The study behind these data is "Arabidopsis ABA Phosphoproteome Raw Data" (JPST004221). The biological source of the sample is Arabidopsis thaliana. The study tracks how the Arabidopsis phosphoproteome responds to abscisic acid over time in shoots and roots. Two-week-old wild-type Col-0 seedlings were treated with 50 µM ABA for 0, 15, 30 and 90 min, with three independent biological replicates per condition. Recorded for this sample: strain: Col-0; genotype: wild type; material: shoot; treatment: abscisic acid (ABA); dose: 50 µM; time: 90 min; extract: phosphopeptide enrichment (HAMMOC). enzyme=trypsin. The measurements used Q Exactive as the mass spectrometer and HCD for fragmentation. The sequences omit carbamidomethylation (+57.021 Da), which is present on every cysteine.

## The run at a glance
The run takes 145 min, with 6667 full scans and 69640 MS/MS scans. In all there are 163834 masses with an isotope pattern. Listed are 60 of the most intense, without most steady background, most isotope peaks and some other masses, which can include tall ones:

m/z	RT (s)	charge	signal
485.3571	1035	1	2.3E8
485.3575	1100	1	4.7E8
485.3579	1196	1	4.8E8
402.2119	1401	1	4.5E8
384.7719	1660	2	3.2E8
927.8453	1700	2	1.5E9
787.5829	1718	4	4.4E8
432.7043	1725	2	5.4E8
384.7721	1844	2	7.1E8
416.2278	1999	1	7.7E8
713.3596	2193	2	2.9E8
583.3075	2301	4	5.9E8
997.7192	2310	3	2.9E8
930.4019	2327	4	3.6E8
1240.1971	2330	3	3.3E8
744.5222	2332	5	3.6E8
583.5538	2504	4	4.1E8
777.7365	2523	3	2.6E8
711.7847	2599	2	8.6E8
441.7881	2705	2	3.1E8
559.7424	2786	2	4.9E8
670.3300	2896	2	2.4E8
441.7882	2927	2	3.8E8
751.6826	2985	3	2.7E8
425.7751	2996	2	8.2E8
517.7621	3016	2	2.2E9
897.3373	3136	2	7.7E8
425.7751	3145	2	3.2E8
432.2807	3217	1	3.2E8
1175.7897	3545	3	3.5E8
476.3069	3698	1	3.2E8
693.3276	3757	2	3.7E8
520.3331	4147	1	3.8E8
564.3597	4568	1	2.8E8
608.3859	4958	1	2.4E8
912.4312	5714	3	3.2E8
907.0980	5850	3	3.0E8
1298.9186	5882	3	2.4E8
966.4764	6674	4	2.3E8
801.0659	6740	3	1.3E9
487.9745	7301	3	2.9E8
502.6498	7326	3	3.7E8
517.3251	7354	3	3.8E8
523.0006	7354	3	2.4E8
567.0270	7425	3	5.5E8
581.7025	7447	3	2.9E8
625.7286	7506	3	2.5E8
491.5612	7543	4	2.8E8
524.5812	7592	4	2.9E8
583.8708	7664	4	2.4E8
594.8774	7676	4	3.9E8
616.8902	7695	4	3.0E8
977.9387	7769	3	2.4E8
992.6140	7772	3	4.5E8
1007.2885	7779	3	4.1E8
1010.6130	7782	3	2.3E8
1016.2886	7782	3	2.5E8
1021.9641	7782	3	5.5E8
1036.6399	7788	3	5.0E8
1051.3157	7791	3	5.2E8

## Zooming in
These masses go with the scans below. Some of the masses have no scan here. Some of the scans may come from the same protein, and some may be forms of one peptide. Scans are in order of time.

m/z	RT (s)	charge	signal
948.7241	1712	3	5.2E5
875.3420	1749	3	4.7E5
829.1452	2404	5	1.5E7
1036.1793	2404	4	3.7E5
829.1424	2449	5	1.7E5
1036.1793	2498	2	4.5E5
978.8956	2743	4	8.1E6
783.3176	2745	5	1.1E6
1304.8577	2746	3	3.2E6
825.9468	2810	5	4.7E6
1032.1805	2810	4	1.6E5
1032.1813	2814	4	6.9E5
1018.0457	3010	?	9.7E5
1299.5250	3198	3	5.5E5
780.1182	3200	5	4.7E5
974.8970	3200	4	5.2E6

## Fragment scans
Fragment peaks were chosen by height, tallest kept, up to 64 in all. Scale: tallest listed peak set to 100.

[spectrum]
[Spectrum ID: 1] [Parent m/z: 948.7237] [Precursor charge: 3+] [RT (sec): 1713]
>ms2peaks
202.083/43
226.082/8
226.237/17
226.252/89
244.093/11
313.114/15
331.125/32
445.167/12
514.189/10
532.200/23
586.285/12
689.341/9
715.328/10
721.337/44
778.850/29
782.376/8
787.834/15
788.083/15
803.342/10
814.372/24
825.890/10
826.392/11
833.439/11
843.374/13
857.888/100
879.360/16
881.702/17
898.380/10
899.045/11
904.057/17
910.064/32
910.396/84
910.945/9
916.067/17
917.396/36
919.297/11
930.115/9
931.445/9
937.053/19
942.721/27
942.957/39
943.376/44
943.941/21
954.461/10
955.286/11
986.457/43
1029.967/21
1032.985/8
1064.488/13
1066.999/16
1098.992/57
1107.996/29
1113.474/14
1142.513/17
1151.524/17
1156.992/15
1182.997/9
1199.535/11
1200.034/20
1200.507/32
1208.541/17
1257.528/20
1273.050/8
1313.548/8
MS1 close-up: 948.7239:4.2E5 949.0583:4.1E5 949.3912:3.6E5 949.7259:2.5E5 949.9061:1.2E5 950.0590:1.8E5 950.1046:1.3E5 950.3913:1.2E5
Candidate: NSENSSS(ph)SSGLSADSTNRPTTSM(ox)TSSR (75%); NSENSSSS(ph)SGLSADSTNRPTTSM(ox)TSSR (10%)
The peaks do not settle the modification site.
Source protein: CBS domain-containing protein CBSX6 (CBSX6, Q8GZA4)
Peak assignments, taking the likeliest candidate: y13++ 721.337, y14++ +D 778.850, y15++ +A 814.372, y16++ +S 857.888, y19++ +SGL 986.457, y20++ +S 1029.967, y21++ +S(ph) 1113.474, y22++ +S 1156.992, y23++ +S 1200.507, y24++ +N 1257.528, y25+++ +E 881.702, b2 +NS 202.083, b3 +E 331.125, b4 +N 445.167, b5 +S 532.200, y13-CH4SO++ 689.341, y15-CH4SO++ 782.376, y16-CH4SO++ 825.890, y19-CH4SO++ 954.461, y21-H3PO4++ 1064.488, y22-H3PO4++ 1107.996, y23-H3PO4++ 1151.524, y24-H3PO4++ 1208.541, y25-H3PO4++ 1273.050, y25-NH3++ 1313.548, b3-H2O 313.114, b5-H2O 514.189, precursor-H3PO4+++ 916.067, precursor-H2O+++ 942.721, int EN-H2O 226.082, int EN 244.093, y16-CH4SO++ 13C 826.392

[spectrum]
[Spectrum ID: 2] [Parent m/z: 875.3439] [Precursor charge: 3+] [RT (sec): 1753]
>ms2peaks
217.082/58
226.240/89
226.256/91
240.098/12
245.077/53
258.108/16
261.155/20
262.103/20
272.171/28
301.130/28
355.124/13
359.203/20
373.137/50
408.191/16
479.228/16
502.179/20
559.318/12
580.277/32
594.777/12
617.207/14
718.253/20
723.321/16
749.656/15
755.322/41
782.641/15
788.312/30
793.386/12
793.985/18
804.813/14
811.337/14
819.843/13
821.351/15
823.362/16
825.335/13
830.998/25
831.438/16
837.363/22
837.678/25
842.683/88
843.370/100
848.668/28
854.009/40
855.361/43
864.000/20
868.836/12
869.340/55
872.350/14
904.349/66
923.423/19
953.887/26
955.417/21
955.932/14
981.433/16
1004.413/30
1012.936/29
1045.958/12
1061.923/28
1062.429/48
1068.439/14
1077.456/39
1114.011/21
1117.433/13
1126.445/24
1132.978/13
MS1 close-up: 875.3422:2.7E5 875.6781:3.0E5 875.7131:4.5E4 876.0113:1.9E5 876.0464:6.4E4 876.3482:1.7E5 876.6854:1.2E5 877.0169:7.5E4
Candidate: DEQEDTVAEHS(ph)DHEENVTAM(ox)GGK (99%)
Source protein: Pumilio homolog 24 (APUM24, Q9LRZ3)
Peak assignments: y3 +GGK 261.155, y4 +M(ox) 408.191, y5 +A 479.228, y6 +T 580.277, y8 +NV 793.386, y11++ +HEE 594.777, y15++ 868.836, y16++ +A 904.349, y17++ +V 953.887, y18++ +T 1004.413, y19++ +D 1061.923, y20++ +E 1126.445, y21+++ +Q 793.985, b2 +DE 245.077, b3 +Q 373.137, b4 +E 502.179, b5 +D 617.207, b6 +T 718.253, y14-H3PO4++ 755.322, y15-H3PO4++ 819.843, y16-H3PO4++ 855.361, y16-CH4SO++ 872.350, y18-H3PO4++ 955.417, y19-H3PO4++ 1012.936, y20-H3PO4++ 1077.456, y20-H2O++ 1117.433, b3-H2O 355.124, a2 217.082, precursor-H3PO4+++ 842.683, precursor-CH4SO+++ 854.009, precursor-H2O+++ 869.340, int EQ-H2O 240.098, int EQ 258.108, y19++ 13C 1062.429

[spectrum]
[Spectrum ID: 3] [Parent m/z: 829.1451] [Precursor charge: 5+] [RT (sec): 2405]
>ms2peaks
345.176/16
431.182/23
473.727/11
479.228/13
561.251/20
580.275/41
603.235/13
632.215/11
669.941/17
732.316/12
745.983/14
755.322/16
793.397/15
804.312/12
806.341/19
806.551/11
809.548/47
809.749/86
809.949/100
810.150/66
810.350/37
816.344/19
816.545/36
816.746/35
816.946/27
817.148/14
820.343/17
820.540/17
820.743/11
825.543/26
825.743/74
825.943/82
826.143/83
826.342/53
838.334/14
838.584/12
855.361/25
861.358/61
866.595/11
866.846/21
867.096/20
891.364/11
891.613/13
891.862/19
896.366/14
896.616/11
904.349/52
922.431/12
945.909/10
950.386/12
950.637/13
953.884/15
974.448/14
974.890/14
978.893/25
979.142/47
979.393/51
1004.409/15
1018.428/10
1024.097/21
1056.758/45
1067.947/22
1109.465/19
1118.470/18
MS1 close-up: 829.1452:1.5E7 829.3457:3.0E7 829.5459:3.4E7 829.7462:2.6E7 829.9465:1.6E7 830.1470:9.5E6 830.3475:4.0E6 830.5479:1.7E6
Relative to scan 2, this peptide measures about 1517.68 Da heavier. Shared peaks include that scan's y5, y6, y16++, y17++ and y18++.
Candidate: TKDTDGNEIGEETKDEQEDTVAEHS(ph)DHEENVTAM(ox)GGK (90%)
Source protein: Pumilio homolog 24 (APUM24, Q9LRZ3)
Peak assignments: y5 479.228, y6 +T 580.275, y9 +ENV 922.431, y14++ 804.312, y16++ +AE 904.349, y16+++ 603.235, y17++ +V 953.884, y18++ +T 1004.409, y18+++ 669.941, y28+++ 1056.758, b3 +TKD 345.176, b5 +TD 561.251, b7 +GN 732.316, b8 +E 861.358, b8++ 431.182, b9 +I 974.448, b17++ 945.909, b19++ +ED 1067.947, b20++ +T 1118.470, b20+++ 745.983, y14-H3PO4++ 755.322, y16-H3PO4++ 855.361, b20-H2O++ 1109.465, precursor-H3PO4^5 809.548, precursor-CH4SO^5 816.344, precursor-H2O^5 825.543, precursor-NH3^5 825.743, precursor-H3PO4^5 13C 809.749, precursor-H3PO4^5 13C2 809.949, precursor-H3PO4^5 13C3 810.150, precursor-CH4SO^5 13C 816.545, precursor-CH4SO^5 13C2 816.746, precursor-CH4SO^5 13C3 816.946, precursor-NH3^5 13C 825.943, precursor-NH3^5 13C2 826.143, precursor-NH3^5 13C3 826.342

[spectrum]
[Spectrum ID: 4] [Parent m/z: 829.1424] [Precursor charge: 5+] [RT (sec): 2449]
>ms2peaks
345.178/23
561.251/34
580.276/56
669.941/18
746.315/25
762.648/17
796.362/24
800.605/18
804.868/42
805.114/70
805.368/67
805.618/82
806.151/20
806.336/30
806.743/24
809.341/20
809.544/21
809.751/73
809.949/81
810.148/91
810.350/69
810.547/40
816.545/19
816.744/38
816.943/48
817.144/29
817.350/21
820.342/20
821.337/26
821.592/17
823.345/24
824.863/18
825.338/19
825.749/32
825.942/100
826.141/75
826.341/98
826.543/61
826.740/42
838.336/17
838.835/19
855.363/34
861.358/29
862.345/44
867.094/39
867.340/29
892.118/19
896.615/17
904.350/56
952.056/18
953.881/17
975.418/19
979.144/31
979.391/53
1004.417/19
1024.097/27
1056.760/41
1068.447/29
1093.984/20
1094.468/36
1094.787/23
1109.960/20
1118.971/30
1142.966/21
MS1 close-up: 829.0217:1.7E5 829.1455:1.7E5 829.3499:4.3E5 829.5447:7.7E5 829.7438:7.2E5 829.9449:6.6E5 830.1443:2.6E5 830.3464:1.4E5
The same precursor as scan 3. The peaks in common include that scan's b5, b8, y6, y16++, y17++, y18++, y18+++ and y28+++.
Candidate: TKDTDGNEIGEETKDEQEDTVAEHS(ph)DHEENVTAM(ox)GGK (85%); another sequence or form (15%)
Source protein: Pumilio homolog 24 (APUM24, Q9LRZ3)
Peak assignments: y6 580.276, y16++ 904.350, y17++ +V 953.881, y18++ +T 1004.417, y18+++ 669.941, y28+++ 1056.760, y29+++ +I 1094.468, b3 +TKD 345.178, b5 +TD 561.251, b8 +GNE 861.358, b15++ 817.350, y16-H3PO4++ 855.363, b20-NH3++ 1109.960, precursor-H3PO4^5 809.544, precursor-NH3^5 825.749, precursor-H3PO4^5 13C 809.751, precursor-H3PO4^5 13C2 809.949, precursor-H3PO4^5 13C3 810.148

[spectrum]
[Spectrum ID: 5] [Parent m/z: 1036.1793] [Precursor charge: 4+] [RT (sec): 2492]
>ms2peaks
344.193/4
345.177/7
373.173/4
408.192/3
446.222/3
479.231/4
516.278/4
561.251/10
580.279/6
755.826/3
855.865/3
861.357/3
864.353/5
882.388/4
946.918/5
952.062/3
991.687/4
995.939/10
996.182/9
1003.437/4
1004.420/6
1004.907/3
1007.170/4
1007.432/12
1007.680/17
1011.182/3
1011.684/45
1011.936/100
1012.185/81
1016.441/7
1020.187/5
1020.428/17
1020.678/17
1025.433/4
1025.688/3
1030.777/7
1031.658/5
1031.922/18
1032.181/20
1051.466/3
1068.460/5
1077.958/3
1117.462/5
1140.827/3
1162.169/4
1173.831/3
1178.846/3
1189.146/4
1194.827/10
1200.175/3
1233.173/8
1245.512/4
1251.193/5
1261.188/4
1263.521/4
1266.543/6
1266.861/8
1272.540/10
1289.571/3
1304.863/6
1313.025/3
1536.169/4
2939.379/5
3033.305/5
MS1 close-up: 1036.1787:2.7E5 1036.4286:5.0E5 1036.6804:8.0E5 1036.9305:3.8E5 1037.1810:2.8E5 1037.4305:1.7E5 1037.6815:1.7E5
Same neutral mass as scan 3, in a different charge state. The peaks in common include that scan's b3, b5, b8, y5, y6 and y18++.
Candidate: TKDTDGNEIGEETKDEQEDTVAEHS(ph)DHEENVTAM(ox)GGK (70%); TKDTDGNEIGEETKDEQEDT(ph)VAEHSDHEENVTAM(ox)GGK (20%)
The peaks do not settle the modification site.
Source protein: Pumilio homolog 24 (APUM24, Q9LRZ3)
Peak assignments, taking the likeliest candidate: y4 408.192, y5 +A 479.231, y6 +T 580.279, y10 1051.466, y18++ 1004.420, y35+++ 1304.863, b3 +TKD 345.177, b4 +T 446.222, b5 +D 561.251, b8 +GNE 861.357, b12 1289.571, b33+++ 1245.512, y4-CH4SO 344.193, y6-CH4SO 516.278, y23-H3PO4++ 1263.521, b12-NH3 1272.540, precursor-H3PO4++++ 1011.684, precursor-CH4SO++++ 1020.187, precursor-H2O++++ 1031.658, precursor-NH3++++ 1031.922, int KDE 373.173, precursor-H3PO4++++ 13C 1011.936, precursor-H3PO4++++ 13C2 1012.185, precursor-NH3++++ 13C 1032.181

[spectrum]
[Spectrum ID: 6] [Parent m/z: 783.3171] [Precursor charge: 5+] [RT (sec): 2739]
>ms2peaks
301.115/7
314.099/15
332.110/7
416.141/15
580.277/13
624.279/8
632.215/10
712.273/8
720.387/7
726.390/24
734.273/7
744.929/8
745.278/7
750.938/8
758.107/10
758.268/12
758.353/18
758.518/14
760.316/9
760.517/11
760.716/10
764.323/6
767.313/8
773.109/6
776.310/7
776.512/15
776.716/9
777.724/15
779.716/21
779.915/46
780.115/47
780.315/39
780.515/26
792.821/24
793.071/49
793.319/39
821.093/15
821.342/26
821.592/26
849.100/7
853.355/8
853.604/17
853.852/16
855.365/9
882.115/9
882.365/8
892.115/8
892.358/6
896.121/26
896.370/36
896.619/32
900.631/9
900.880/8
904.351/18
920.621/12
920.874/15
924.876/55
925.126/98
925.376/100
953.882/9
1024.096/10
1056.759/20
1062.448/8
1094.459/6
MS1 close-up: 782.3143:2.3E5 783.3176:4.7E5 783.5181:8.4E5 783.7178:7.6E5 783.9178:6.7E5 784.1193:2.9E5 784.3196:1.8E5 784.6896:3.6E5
Compared with scan 4, this peptide measures about 229.13 Da lighter. Recurring here: scan 4's y6, y16++, y17++, y28+++ and y29+++.
Candidate: DTDGNEIGEETKDEQEDTVAEHS(ph)DHEENVTAM(ox)GGK (55%); another sequence or form (45%)
Source protein: Pumilio homolog 24 (APUM24, Q9LRZ3), if the peptide is right
Peak assignments: y6 580.277, y16++ 904.351, y17++ +V 953.882, y28+++ 1056.759, y29+++ +I 1094.459, y34^5 760.316, b3 +DTD 332.110, b6 +GNE 632.215, b14++ 767.313, y16-H3PO4++ 855.365, b3-H2O 314.099, precursor-H2O^5 779.716, precursor-NH3^5 779.915, y34^5 13C 760.517, y34^5 13C2 760.716, precursor-NH3^5 13C 780.115, precursor-NH3^5 13C2 780.315, precursor-NH3^5 13C3 780.515

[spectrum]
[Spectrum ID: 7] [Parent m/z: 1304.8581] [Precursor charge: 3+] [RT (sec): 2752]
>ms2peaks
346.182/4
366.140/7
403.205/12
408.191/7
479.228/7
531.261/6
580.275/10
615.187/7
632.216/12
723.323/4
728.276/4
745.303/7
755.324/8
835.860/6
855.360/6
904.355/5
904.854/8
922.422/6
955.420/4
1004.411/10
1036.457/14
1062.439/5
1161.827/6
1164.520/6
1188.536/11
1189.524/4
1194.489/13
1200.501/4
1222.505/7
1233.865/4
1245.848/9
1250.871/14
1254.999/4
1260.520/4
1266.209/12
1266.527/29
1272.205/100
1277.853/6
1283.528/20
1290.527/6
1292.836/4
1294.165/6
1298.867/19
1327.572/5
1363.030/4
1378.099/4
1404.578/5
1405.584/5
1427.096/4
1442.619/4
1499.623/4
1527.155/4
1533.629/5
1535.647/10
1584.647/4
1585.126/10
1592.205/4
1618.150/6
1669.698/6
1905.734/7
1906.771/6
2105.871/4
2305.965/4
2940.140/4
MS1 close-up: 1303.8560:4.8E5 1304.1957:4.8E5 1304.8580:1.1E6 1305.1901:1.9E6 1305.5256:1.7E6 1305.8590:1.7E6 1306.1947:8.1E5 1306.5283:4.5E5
Compared with scan 4, the neutral mass is about 229.12 Da lighter. Recurring here: scan 4's y6, y16++ and y18++.
Candidate: DTDGNEIGEETKDEQEDTVAEHS(ph)DHEENVTAM(ox)GGK (90%)
Source protein: Pumilio homolog 24 (APUM24, Q9LRZ3)
Peak assignments: y4 408.191, y5 +A 479.228, y6 +T 580.275, y9 +ENV 922.422, y11 +HE 1188.536, y16++ 904.355, y17 +V 1906.771, y18++ +T 1004.411, y22++ 1254.999, y25++ +TKD 1427.096, y28++ +GEE 1584.647, y32+++ 1194.489, b6 632.216, b7 +I 745.303, b13 1404.578, b14 +E 1533.629, b17 +QED 1905.734, b19 +TV 2105.871, b21 +AE 2305.965, b24++ +HS(ph)D 1363.030, y14-H3PO4++ 755.324, y16-H3PO4++ 855.360, y18-H3PO4++ 955.420, y24-H3PO4++ 1327.572, y25-H3PO4++ 1378.099, y26-H3PO4++ 1442.619, y28-H3PO4++ 1535.647, y29-H3PO4++ 1592.205, b6-NH3 615.187, b7-NH3 728.276, b29-H3PO4++ 1618.150, precursor-H3PO4+++ 1272.205, precursor-CH4SO+++ 1283.528, precursor-H2O+++ 1298.867, y16++ 13C 904.854, b13 13C 1405.584

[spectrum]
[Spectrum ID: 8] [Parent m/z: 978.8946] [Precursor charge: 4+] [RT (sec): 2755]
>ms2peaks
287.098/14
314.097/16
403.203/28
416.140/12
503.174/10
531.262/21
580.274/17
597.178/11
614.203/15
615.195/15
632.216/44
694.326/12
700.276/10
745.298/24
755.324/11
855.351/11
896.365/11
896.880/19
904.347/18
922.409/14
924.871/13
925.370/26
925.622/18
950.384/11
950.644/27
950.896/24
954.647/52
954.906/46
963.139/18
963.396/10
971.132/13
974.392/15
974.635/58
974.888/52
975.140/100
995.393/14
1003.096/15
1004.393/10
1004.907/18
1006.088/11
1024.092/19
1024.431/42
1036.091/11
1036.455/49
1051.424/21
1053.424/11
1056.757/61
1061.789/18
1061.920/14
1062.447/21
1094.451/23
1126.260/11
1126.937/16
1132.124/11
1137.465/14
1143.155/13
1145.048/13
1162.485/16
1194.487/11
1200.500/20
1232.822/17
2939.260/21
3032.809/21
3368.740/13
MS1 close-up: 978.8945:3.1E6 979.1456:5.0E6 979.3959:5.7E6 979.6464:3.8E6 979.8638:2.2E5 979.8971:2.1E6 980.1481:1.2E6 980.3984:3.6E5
The same neutral mass as scan 7, at another charge and at about the same time. The peaks in common include scan 7's b6, b7, y6, y16++ and y32+++.
Candidate: DTDGNEIGEETKDEQEDTVAEHS(ph)DHEENVTAM(ox)GGK (85%); another sequence or form (15%)
Source protein: Pumilio homolog 24 (APUM24, Q9LRZ3)
Peak assignments: y6 580.274, y16++ 904.347, y19++ +DTV 1061.920, y28+++ 1056.757, y29+++ +I 1094.451, y30+++ +E 1137.465, y32+++ +GN 1194.487, y33+++ +D 1232.822, y33++++ 924.871, b5 503.174, b6 +E 632.216, b7 +I 745.298, b19++ 1053.424, y14-H3PO4++ 755.324, y16-H3PO4++ 855.351, b3-H2O 314.097, b6-H2O 614.203, b6-NH3 615.195, b18-NH3++ 995.393, precursor-H2O++++ 974.392, precursor-NH3++++ 974.635, int DGN 287.098, int DGNE 416.140, precursor-NH3++++ 13C 974.888, precursor-NH3++++ 13C2 975.140

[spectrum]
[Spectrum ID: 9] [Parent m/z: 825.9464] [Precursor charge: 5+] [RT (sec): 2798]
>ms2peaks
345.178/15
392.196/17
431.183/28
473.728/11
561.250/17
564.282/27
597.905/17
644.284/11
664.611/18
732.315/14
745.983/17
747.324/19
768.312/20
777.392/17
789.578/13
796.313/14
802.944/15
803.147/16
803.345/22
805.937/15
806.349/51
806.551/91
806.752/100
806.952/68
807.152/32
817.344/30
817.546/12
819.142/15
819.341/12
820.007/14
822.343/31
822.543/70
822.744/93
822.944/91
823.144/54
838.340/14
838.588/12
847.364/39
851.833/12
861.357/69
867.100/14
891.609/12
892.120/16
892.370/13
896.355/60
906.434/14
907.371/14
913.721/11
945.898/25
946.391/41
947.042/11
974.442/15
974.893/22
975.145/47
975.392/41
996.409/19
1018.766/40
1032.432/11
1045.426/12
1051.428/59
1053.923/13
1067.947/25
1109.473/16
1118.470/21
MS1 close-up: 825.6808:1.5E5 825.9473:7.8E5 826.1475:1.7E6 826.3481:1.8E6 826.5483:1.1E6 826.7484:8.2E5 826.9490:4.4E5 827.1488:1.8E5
Against scan 4, the neutral mass is about 15.98 Da lighter. Recurring here: scan 4's b3, b5 and b8. Shifted by that mass, divided by the ion's charge: that scan's y16++ to 896.355, y18++ to 996.409, y18+++ to 664.611, y28+++ to 1051.428.
Candidate: TKDTDGNEIGEETKDEQEDTVAEHS(ph)DHEENVTAMGGK (99%)
Source protein: Pumilio homolog 24 (APUM24, Q9LRZ3)
Peak assignments: y4 392.196, y6 +TA 564.282, y8 +NV 777.392, y9 +E 906.434, y12++ +DHE 644.284, y14++ +HS(ph) 796.313, y16++ +AE 896.355, y16+++ 597.905, y18++ +TV 996.409, y18+++ 664.611, y19++ +D 1053.923, y25+++ 946.391, y28+++ +GEE 1051.428, b3 +TKD 345.178, b5 +TD 561.250, b7 +GN 732.315, b8 +E 861.357, b8++ 431.183, b9 +I 974.442, b19++ 1067.947, b20++ +T 1118.470, b20+++ 745.983, y14-H3PO4++ 747.324, y15-H2O++ 851.833, y16-H3PO4++ 847.364, b20-H2O++ 1109.473, precursor-H3PO4^5 806.349, precursor-H2O^5 822.343, precursor-NH3^5 822.543, precursor-H3PO4^5 13C 806.551, precursor-H3PO4^5 13C2 806.752, precursor-H3PO4^5 13C3 806.952, precursor-NH3^5 13C 822.744, precursor-NH3^5 13C2 822.944, precursor-NH3^5 13C3 823.144

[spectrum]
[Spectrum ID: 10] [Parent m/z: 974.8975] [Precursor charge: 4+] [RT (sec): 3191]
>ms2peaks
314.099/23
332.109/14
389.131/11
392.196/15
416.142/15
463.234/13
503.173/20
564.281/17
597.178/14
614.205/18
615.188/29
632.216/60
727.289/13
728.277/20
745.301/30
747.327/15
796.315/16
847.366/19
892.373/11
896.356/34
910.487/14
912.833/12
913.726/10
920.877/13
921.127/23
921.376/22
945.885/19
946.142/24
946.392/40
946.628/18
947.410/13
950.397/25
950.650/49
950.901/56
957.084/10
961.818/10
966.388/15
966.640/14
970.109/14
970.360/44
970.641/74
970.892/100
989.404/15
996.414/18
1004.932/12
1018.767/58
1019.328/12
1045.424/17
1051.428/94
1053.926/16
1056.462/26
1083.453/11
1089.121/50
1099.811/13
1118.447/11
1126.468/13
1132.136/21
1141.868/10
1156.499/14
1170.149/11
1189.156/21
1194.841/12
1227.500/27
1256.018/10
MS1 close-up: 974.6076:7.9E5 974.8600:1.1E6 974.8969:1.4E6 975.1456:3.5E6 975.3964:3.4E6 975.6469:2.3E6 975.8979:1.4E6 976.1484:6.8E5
Relative to scan 8, the neutral mass is about 15.99 Da lighter. Shared peaks include scan 8's b5, b6 and b7. Shifted by that mass, divided by the ion's charge: scan 8's y6 to 564.281, y16++ to 896.356, y19++ to 1053.926, y28+++ to 1051.428, y29+++ to 1089.121.
Candidate: DTDGNEIGEETKDEQEDTVAEHS(ph)DHEENVTAMGGK (90%); DTDGNEIGEETKDEQEDTVAEHSDHEENVT(ph)AMGGK (5%)
The peaks do not settle the modification site.
Source protein: Pumilio homolog 24 (APUM24, Q9LRZ3)
Peak assignments, taking the likeliest candidate: y4 392.196, y5 +A 463.234, y6 +T 564.281, y14++ 796.315, y16++ +AE 896.356, y17++ +V 945.885, y18++ +T 996.414, y19++ +D 1053.926, y20++ +E 1118.447, y25+++ 946.392, y26+++ +E 989.404, y28+++ +GE 1051.428, y29+++ +I 1089.121, y30+++ +E 1132.136, y31+++ +N 1170.149, y32+++ +G 1189.156, y33+++ +D 1227.500, y33++++ 920.877, y34++++ +T 946.142, b3 +DTD 332.109, b4 +G 389.131, b5 +N 503.173, b6 +E 632.216, b7 +I 745.301, y14-H3PO4++ 747.327, y16-H3PO4++ 847.366, y19-H3PO4++ 1004.932, b3-H2O 314.099, b6-H2O 614.205, b6-NH3 615.188, b7-H2O 727.289, b7-NH3 728.277, precursor-H3PO4++++ 950.397, precursor-NH3++++ 970.641, int DGNE 416.142, y33++++ 13C 921.127, y33++++ 13C2 921.376, precursor-H3PO4++++ 13C 950.650, precursor-H3PO4++++ 13C2 950.901, precursor-NH3++++ 13C 970.892

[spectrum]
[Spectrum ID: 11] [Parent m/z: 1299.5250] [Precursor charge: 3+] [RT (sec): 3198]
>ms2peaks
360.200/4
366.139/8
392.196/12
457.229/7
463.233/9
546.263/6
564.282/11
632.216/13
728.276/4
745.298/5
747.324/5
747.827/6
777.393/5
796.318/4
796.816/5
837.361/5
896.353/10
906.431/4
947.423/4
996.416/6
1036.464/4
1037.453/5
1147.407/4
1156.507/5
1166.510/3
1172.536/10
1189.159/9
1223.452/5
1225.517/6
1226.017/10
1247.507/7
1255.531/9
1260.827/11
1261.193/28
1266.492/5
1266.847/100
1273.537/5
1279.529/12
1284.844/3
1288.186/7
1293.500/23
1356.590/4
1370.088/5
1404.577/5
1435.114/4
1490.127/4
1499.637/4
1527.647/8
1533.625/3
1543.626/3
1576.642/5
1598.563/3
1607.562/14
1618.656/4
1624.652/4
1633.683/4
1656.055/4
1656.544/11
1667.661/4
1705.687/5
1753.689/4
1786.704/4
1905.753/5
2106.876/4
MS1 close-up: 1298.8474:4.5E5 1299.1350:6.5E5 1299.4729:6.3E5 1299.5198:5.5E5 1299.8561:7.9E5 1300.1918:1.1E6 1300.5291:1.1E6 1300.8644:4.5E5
Same neutral mass as scan 10, in a different charge state and at about the same time. Shared peaks include that scan's b7, y4, y5, y6, y14++, y16++, y18++ and y32+++.
Candidate: DTDGNEIGEETKDEQEDTVAEHS(ph)DHEENVTAMGGK (99%)
Source protein: Pumilio homolog 24 (APUM24, Q9LRZ3)
Peak assignments: y4 392.196, y5 +A 463.233, y6 +T 564.282, y8 +NV 777.393, y9 +E 906.431, y11 +HE 1172.536, y14++ +HS(ph)D 796.318, y16++ +AE 896.353, y18++ +TV 996.416, y28++ 1576.642, y32+++ 1189.159, b6 632.216, b7 +I 745.298, b13 1404.577, b14 +E 1533.625, b17 +QED 1905.753, y6-H2O 546.263, y13-H3PO4 1356.590, y14-H3PO4++ 747.324, y18-H3PO4++ 947.423, y23-H3PO4++ 1255.531, y25-H3PO4++ 1370.088, y28-H3PO4++ 1527.647, y29-NH3++ 1624.652, b7-NH3 728.276, y14-H3PO4++ 13C 747.827, y14++ 13C 796.816

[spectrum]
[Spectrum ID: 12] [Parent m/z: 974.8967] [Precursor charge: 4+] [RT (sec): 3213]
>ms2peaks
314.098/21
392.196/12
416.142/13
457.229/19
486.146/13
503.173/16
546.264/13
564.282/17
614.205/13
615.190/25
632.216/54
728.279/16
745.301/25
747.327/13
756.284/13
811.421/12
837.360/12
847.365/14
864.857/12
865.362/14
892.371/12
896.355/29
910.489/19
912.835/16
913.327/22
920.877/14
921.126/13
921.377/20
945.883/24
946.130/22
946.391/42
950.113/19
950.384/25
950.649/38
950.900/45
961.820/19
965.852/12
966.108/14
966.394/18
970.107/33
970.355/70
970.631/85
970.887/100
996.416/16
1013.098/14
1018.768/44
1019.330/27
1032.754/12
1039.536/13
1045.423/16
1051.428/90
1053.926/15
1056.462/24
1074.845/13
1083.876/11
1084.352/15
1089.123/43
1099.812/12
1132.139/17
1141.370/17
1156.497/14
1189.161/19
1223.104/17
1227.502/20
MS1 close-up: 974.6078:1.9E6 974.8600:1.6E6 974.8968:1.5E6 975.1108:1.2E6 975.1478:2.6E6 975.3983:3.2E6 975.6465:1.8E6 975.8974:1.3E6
Same precursor as scan 10 and at about the same time. Shared peaks include scan 10's y19++, y25+++, y28+++, y29+++, y30+++, y32+++, y33+++ and y33++++.
Candidate: DTDGNEIGEETKDEQEDTVAEHS(ph)DHEENVTAMGGK (75%); DTDGNEIGEETKDEQEDTVAEHSDHEENVT(ph)AMGGK (15%)
The peaks do not settle the modification site.
Source protein: Pumilio homolog 24 (APUM24, Q9LRZ3)
Peak assignments, taking the likeliest candidate: y4 392.196, y6 +TA 564.282, y16++ 896.355, y17++ +V 945.883, y18++ +T 996.416, y19++ +D 1053.926, y25+++ 946.391, y28+++ +GEE 1051.428, y29+++ +I 1089.123, y30+++ +E 1132.139, y32+++ +GN 1189.161, y33+++ +D 1227.502, y33++++ 920.877, b5 503.173, b6 +E 632.216, b7 +I 745.301, y14-H3PO4++ 747.327, y16-H3PO4++ 847.365, y19-NH3++ 1045.423, b3-H2O 314.098, b5-NH3 486.146, b6-H2O 614.205, b6-NH3 615.190, b7-NH3 728.279, precursor-NH3++++ 970.631, int DGNE 416.142, y33++++ 13C 921.126, y33++++ 13C2 921.377, precursor-NH3++++ 13C 970.887

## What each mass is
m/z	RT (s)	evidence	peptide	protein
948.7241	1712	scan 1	NSENSSS(ph)SSGLSADSTNRPTTSM(ox)TSSR (site uncertain)	CBSX6
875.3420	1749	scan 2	DEQEDTVAEHS(ph)DHEENVTAM(ox)GGK	APUM24
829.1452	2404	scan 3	TKDTDGNEIGEETKDEQEDTVAEHS(ph)DHEENVTAM(ox)GGK	APUM24
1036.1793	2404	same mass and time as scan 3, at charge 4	TKDTDGNEIGEETKDEQEDTVAEHS(ph)DHEENVTAM(ox)GGK	APUM24
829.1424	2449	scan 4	TKDTDGNEIGEETKDEQEDTVAEHS(ph)DHEENVTAM(ox)GGK	APUM24
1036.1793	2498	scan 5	TKDTDGNEIGEETKDEQEDTVAEHS(ph)DHEENVTAM(ox)GGK (site uncertain)	APUM24
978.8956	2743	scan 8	DTDGNEIGEETKDEQEDTVAEHS(ph)DHEENVTAM(ox)GGK	APUM24
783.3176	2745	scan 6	DTDGNEIGEETKDEQEDTVAEHS(ph)DHEENVTAM(ox)GGK (uncertain)	APUM24, if the peptide is right
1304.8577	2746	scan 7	DTDGNEIGEETKDEQEDTVAEHS(ph)DHEENVTAM(ox)GGK	APUM24
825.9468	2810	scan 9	TKDTDGNEIGEETKDEQEDTVAEHS(ph)DHEENVTAMGGK	APUM24
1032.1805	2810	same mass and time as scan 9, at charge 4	TKDTDGNEIGEETKDEQEDTVAEHS(ph)DHEENVTAMGGK	APUM24
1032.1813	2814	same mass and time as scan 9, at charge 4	TKDTDGNEIGEETKDEQEDTVAEHS(ph)DHEENVTAMGGK	APUM24
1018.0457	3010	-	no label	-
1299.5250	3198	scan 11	DTDGNEIGEETKDEQEDTVAEHS(ph)DHEENVTAMGGK	APUM24
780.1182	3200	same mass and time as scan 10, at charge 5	DTDGNEIGEETKDEQEDTVAEHS(ph)DHEENVTAMGGK (site uncertain)	APUM24
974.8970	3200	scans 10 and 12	DTDGNEIGEETKDEQEDTVAEHS(ph)DHEENVTAMGGK (site uncertain)	APUM24

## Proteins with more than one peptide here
- Scans 2, 3, 4, 5, 7, 8, 9, 10, 11 and 12: 3 peptides of Pumilio homolog 24 (APUM24, Q9LRZ3). These scans cover residues 436-472 of its 641 residues. Scan 6 may belong here too.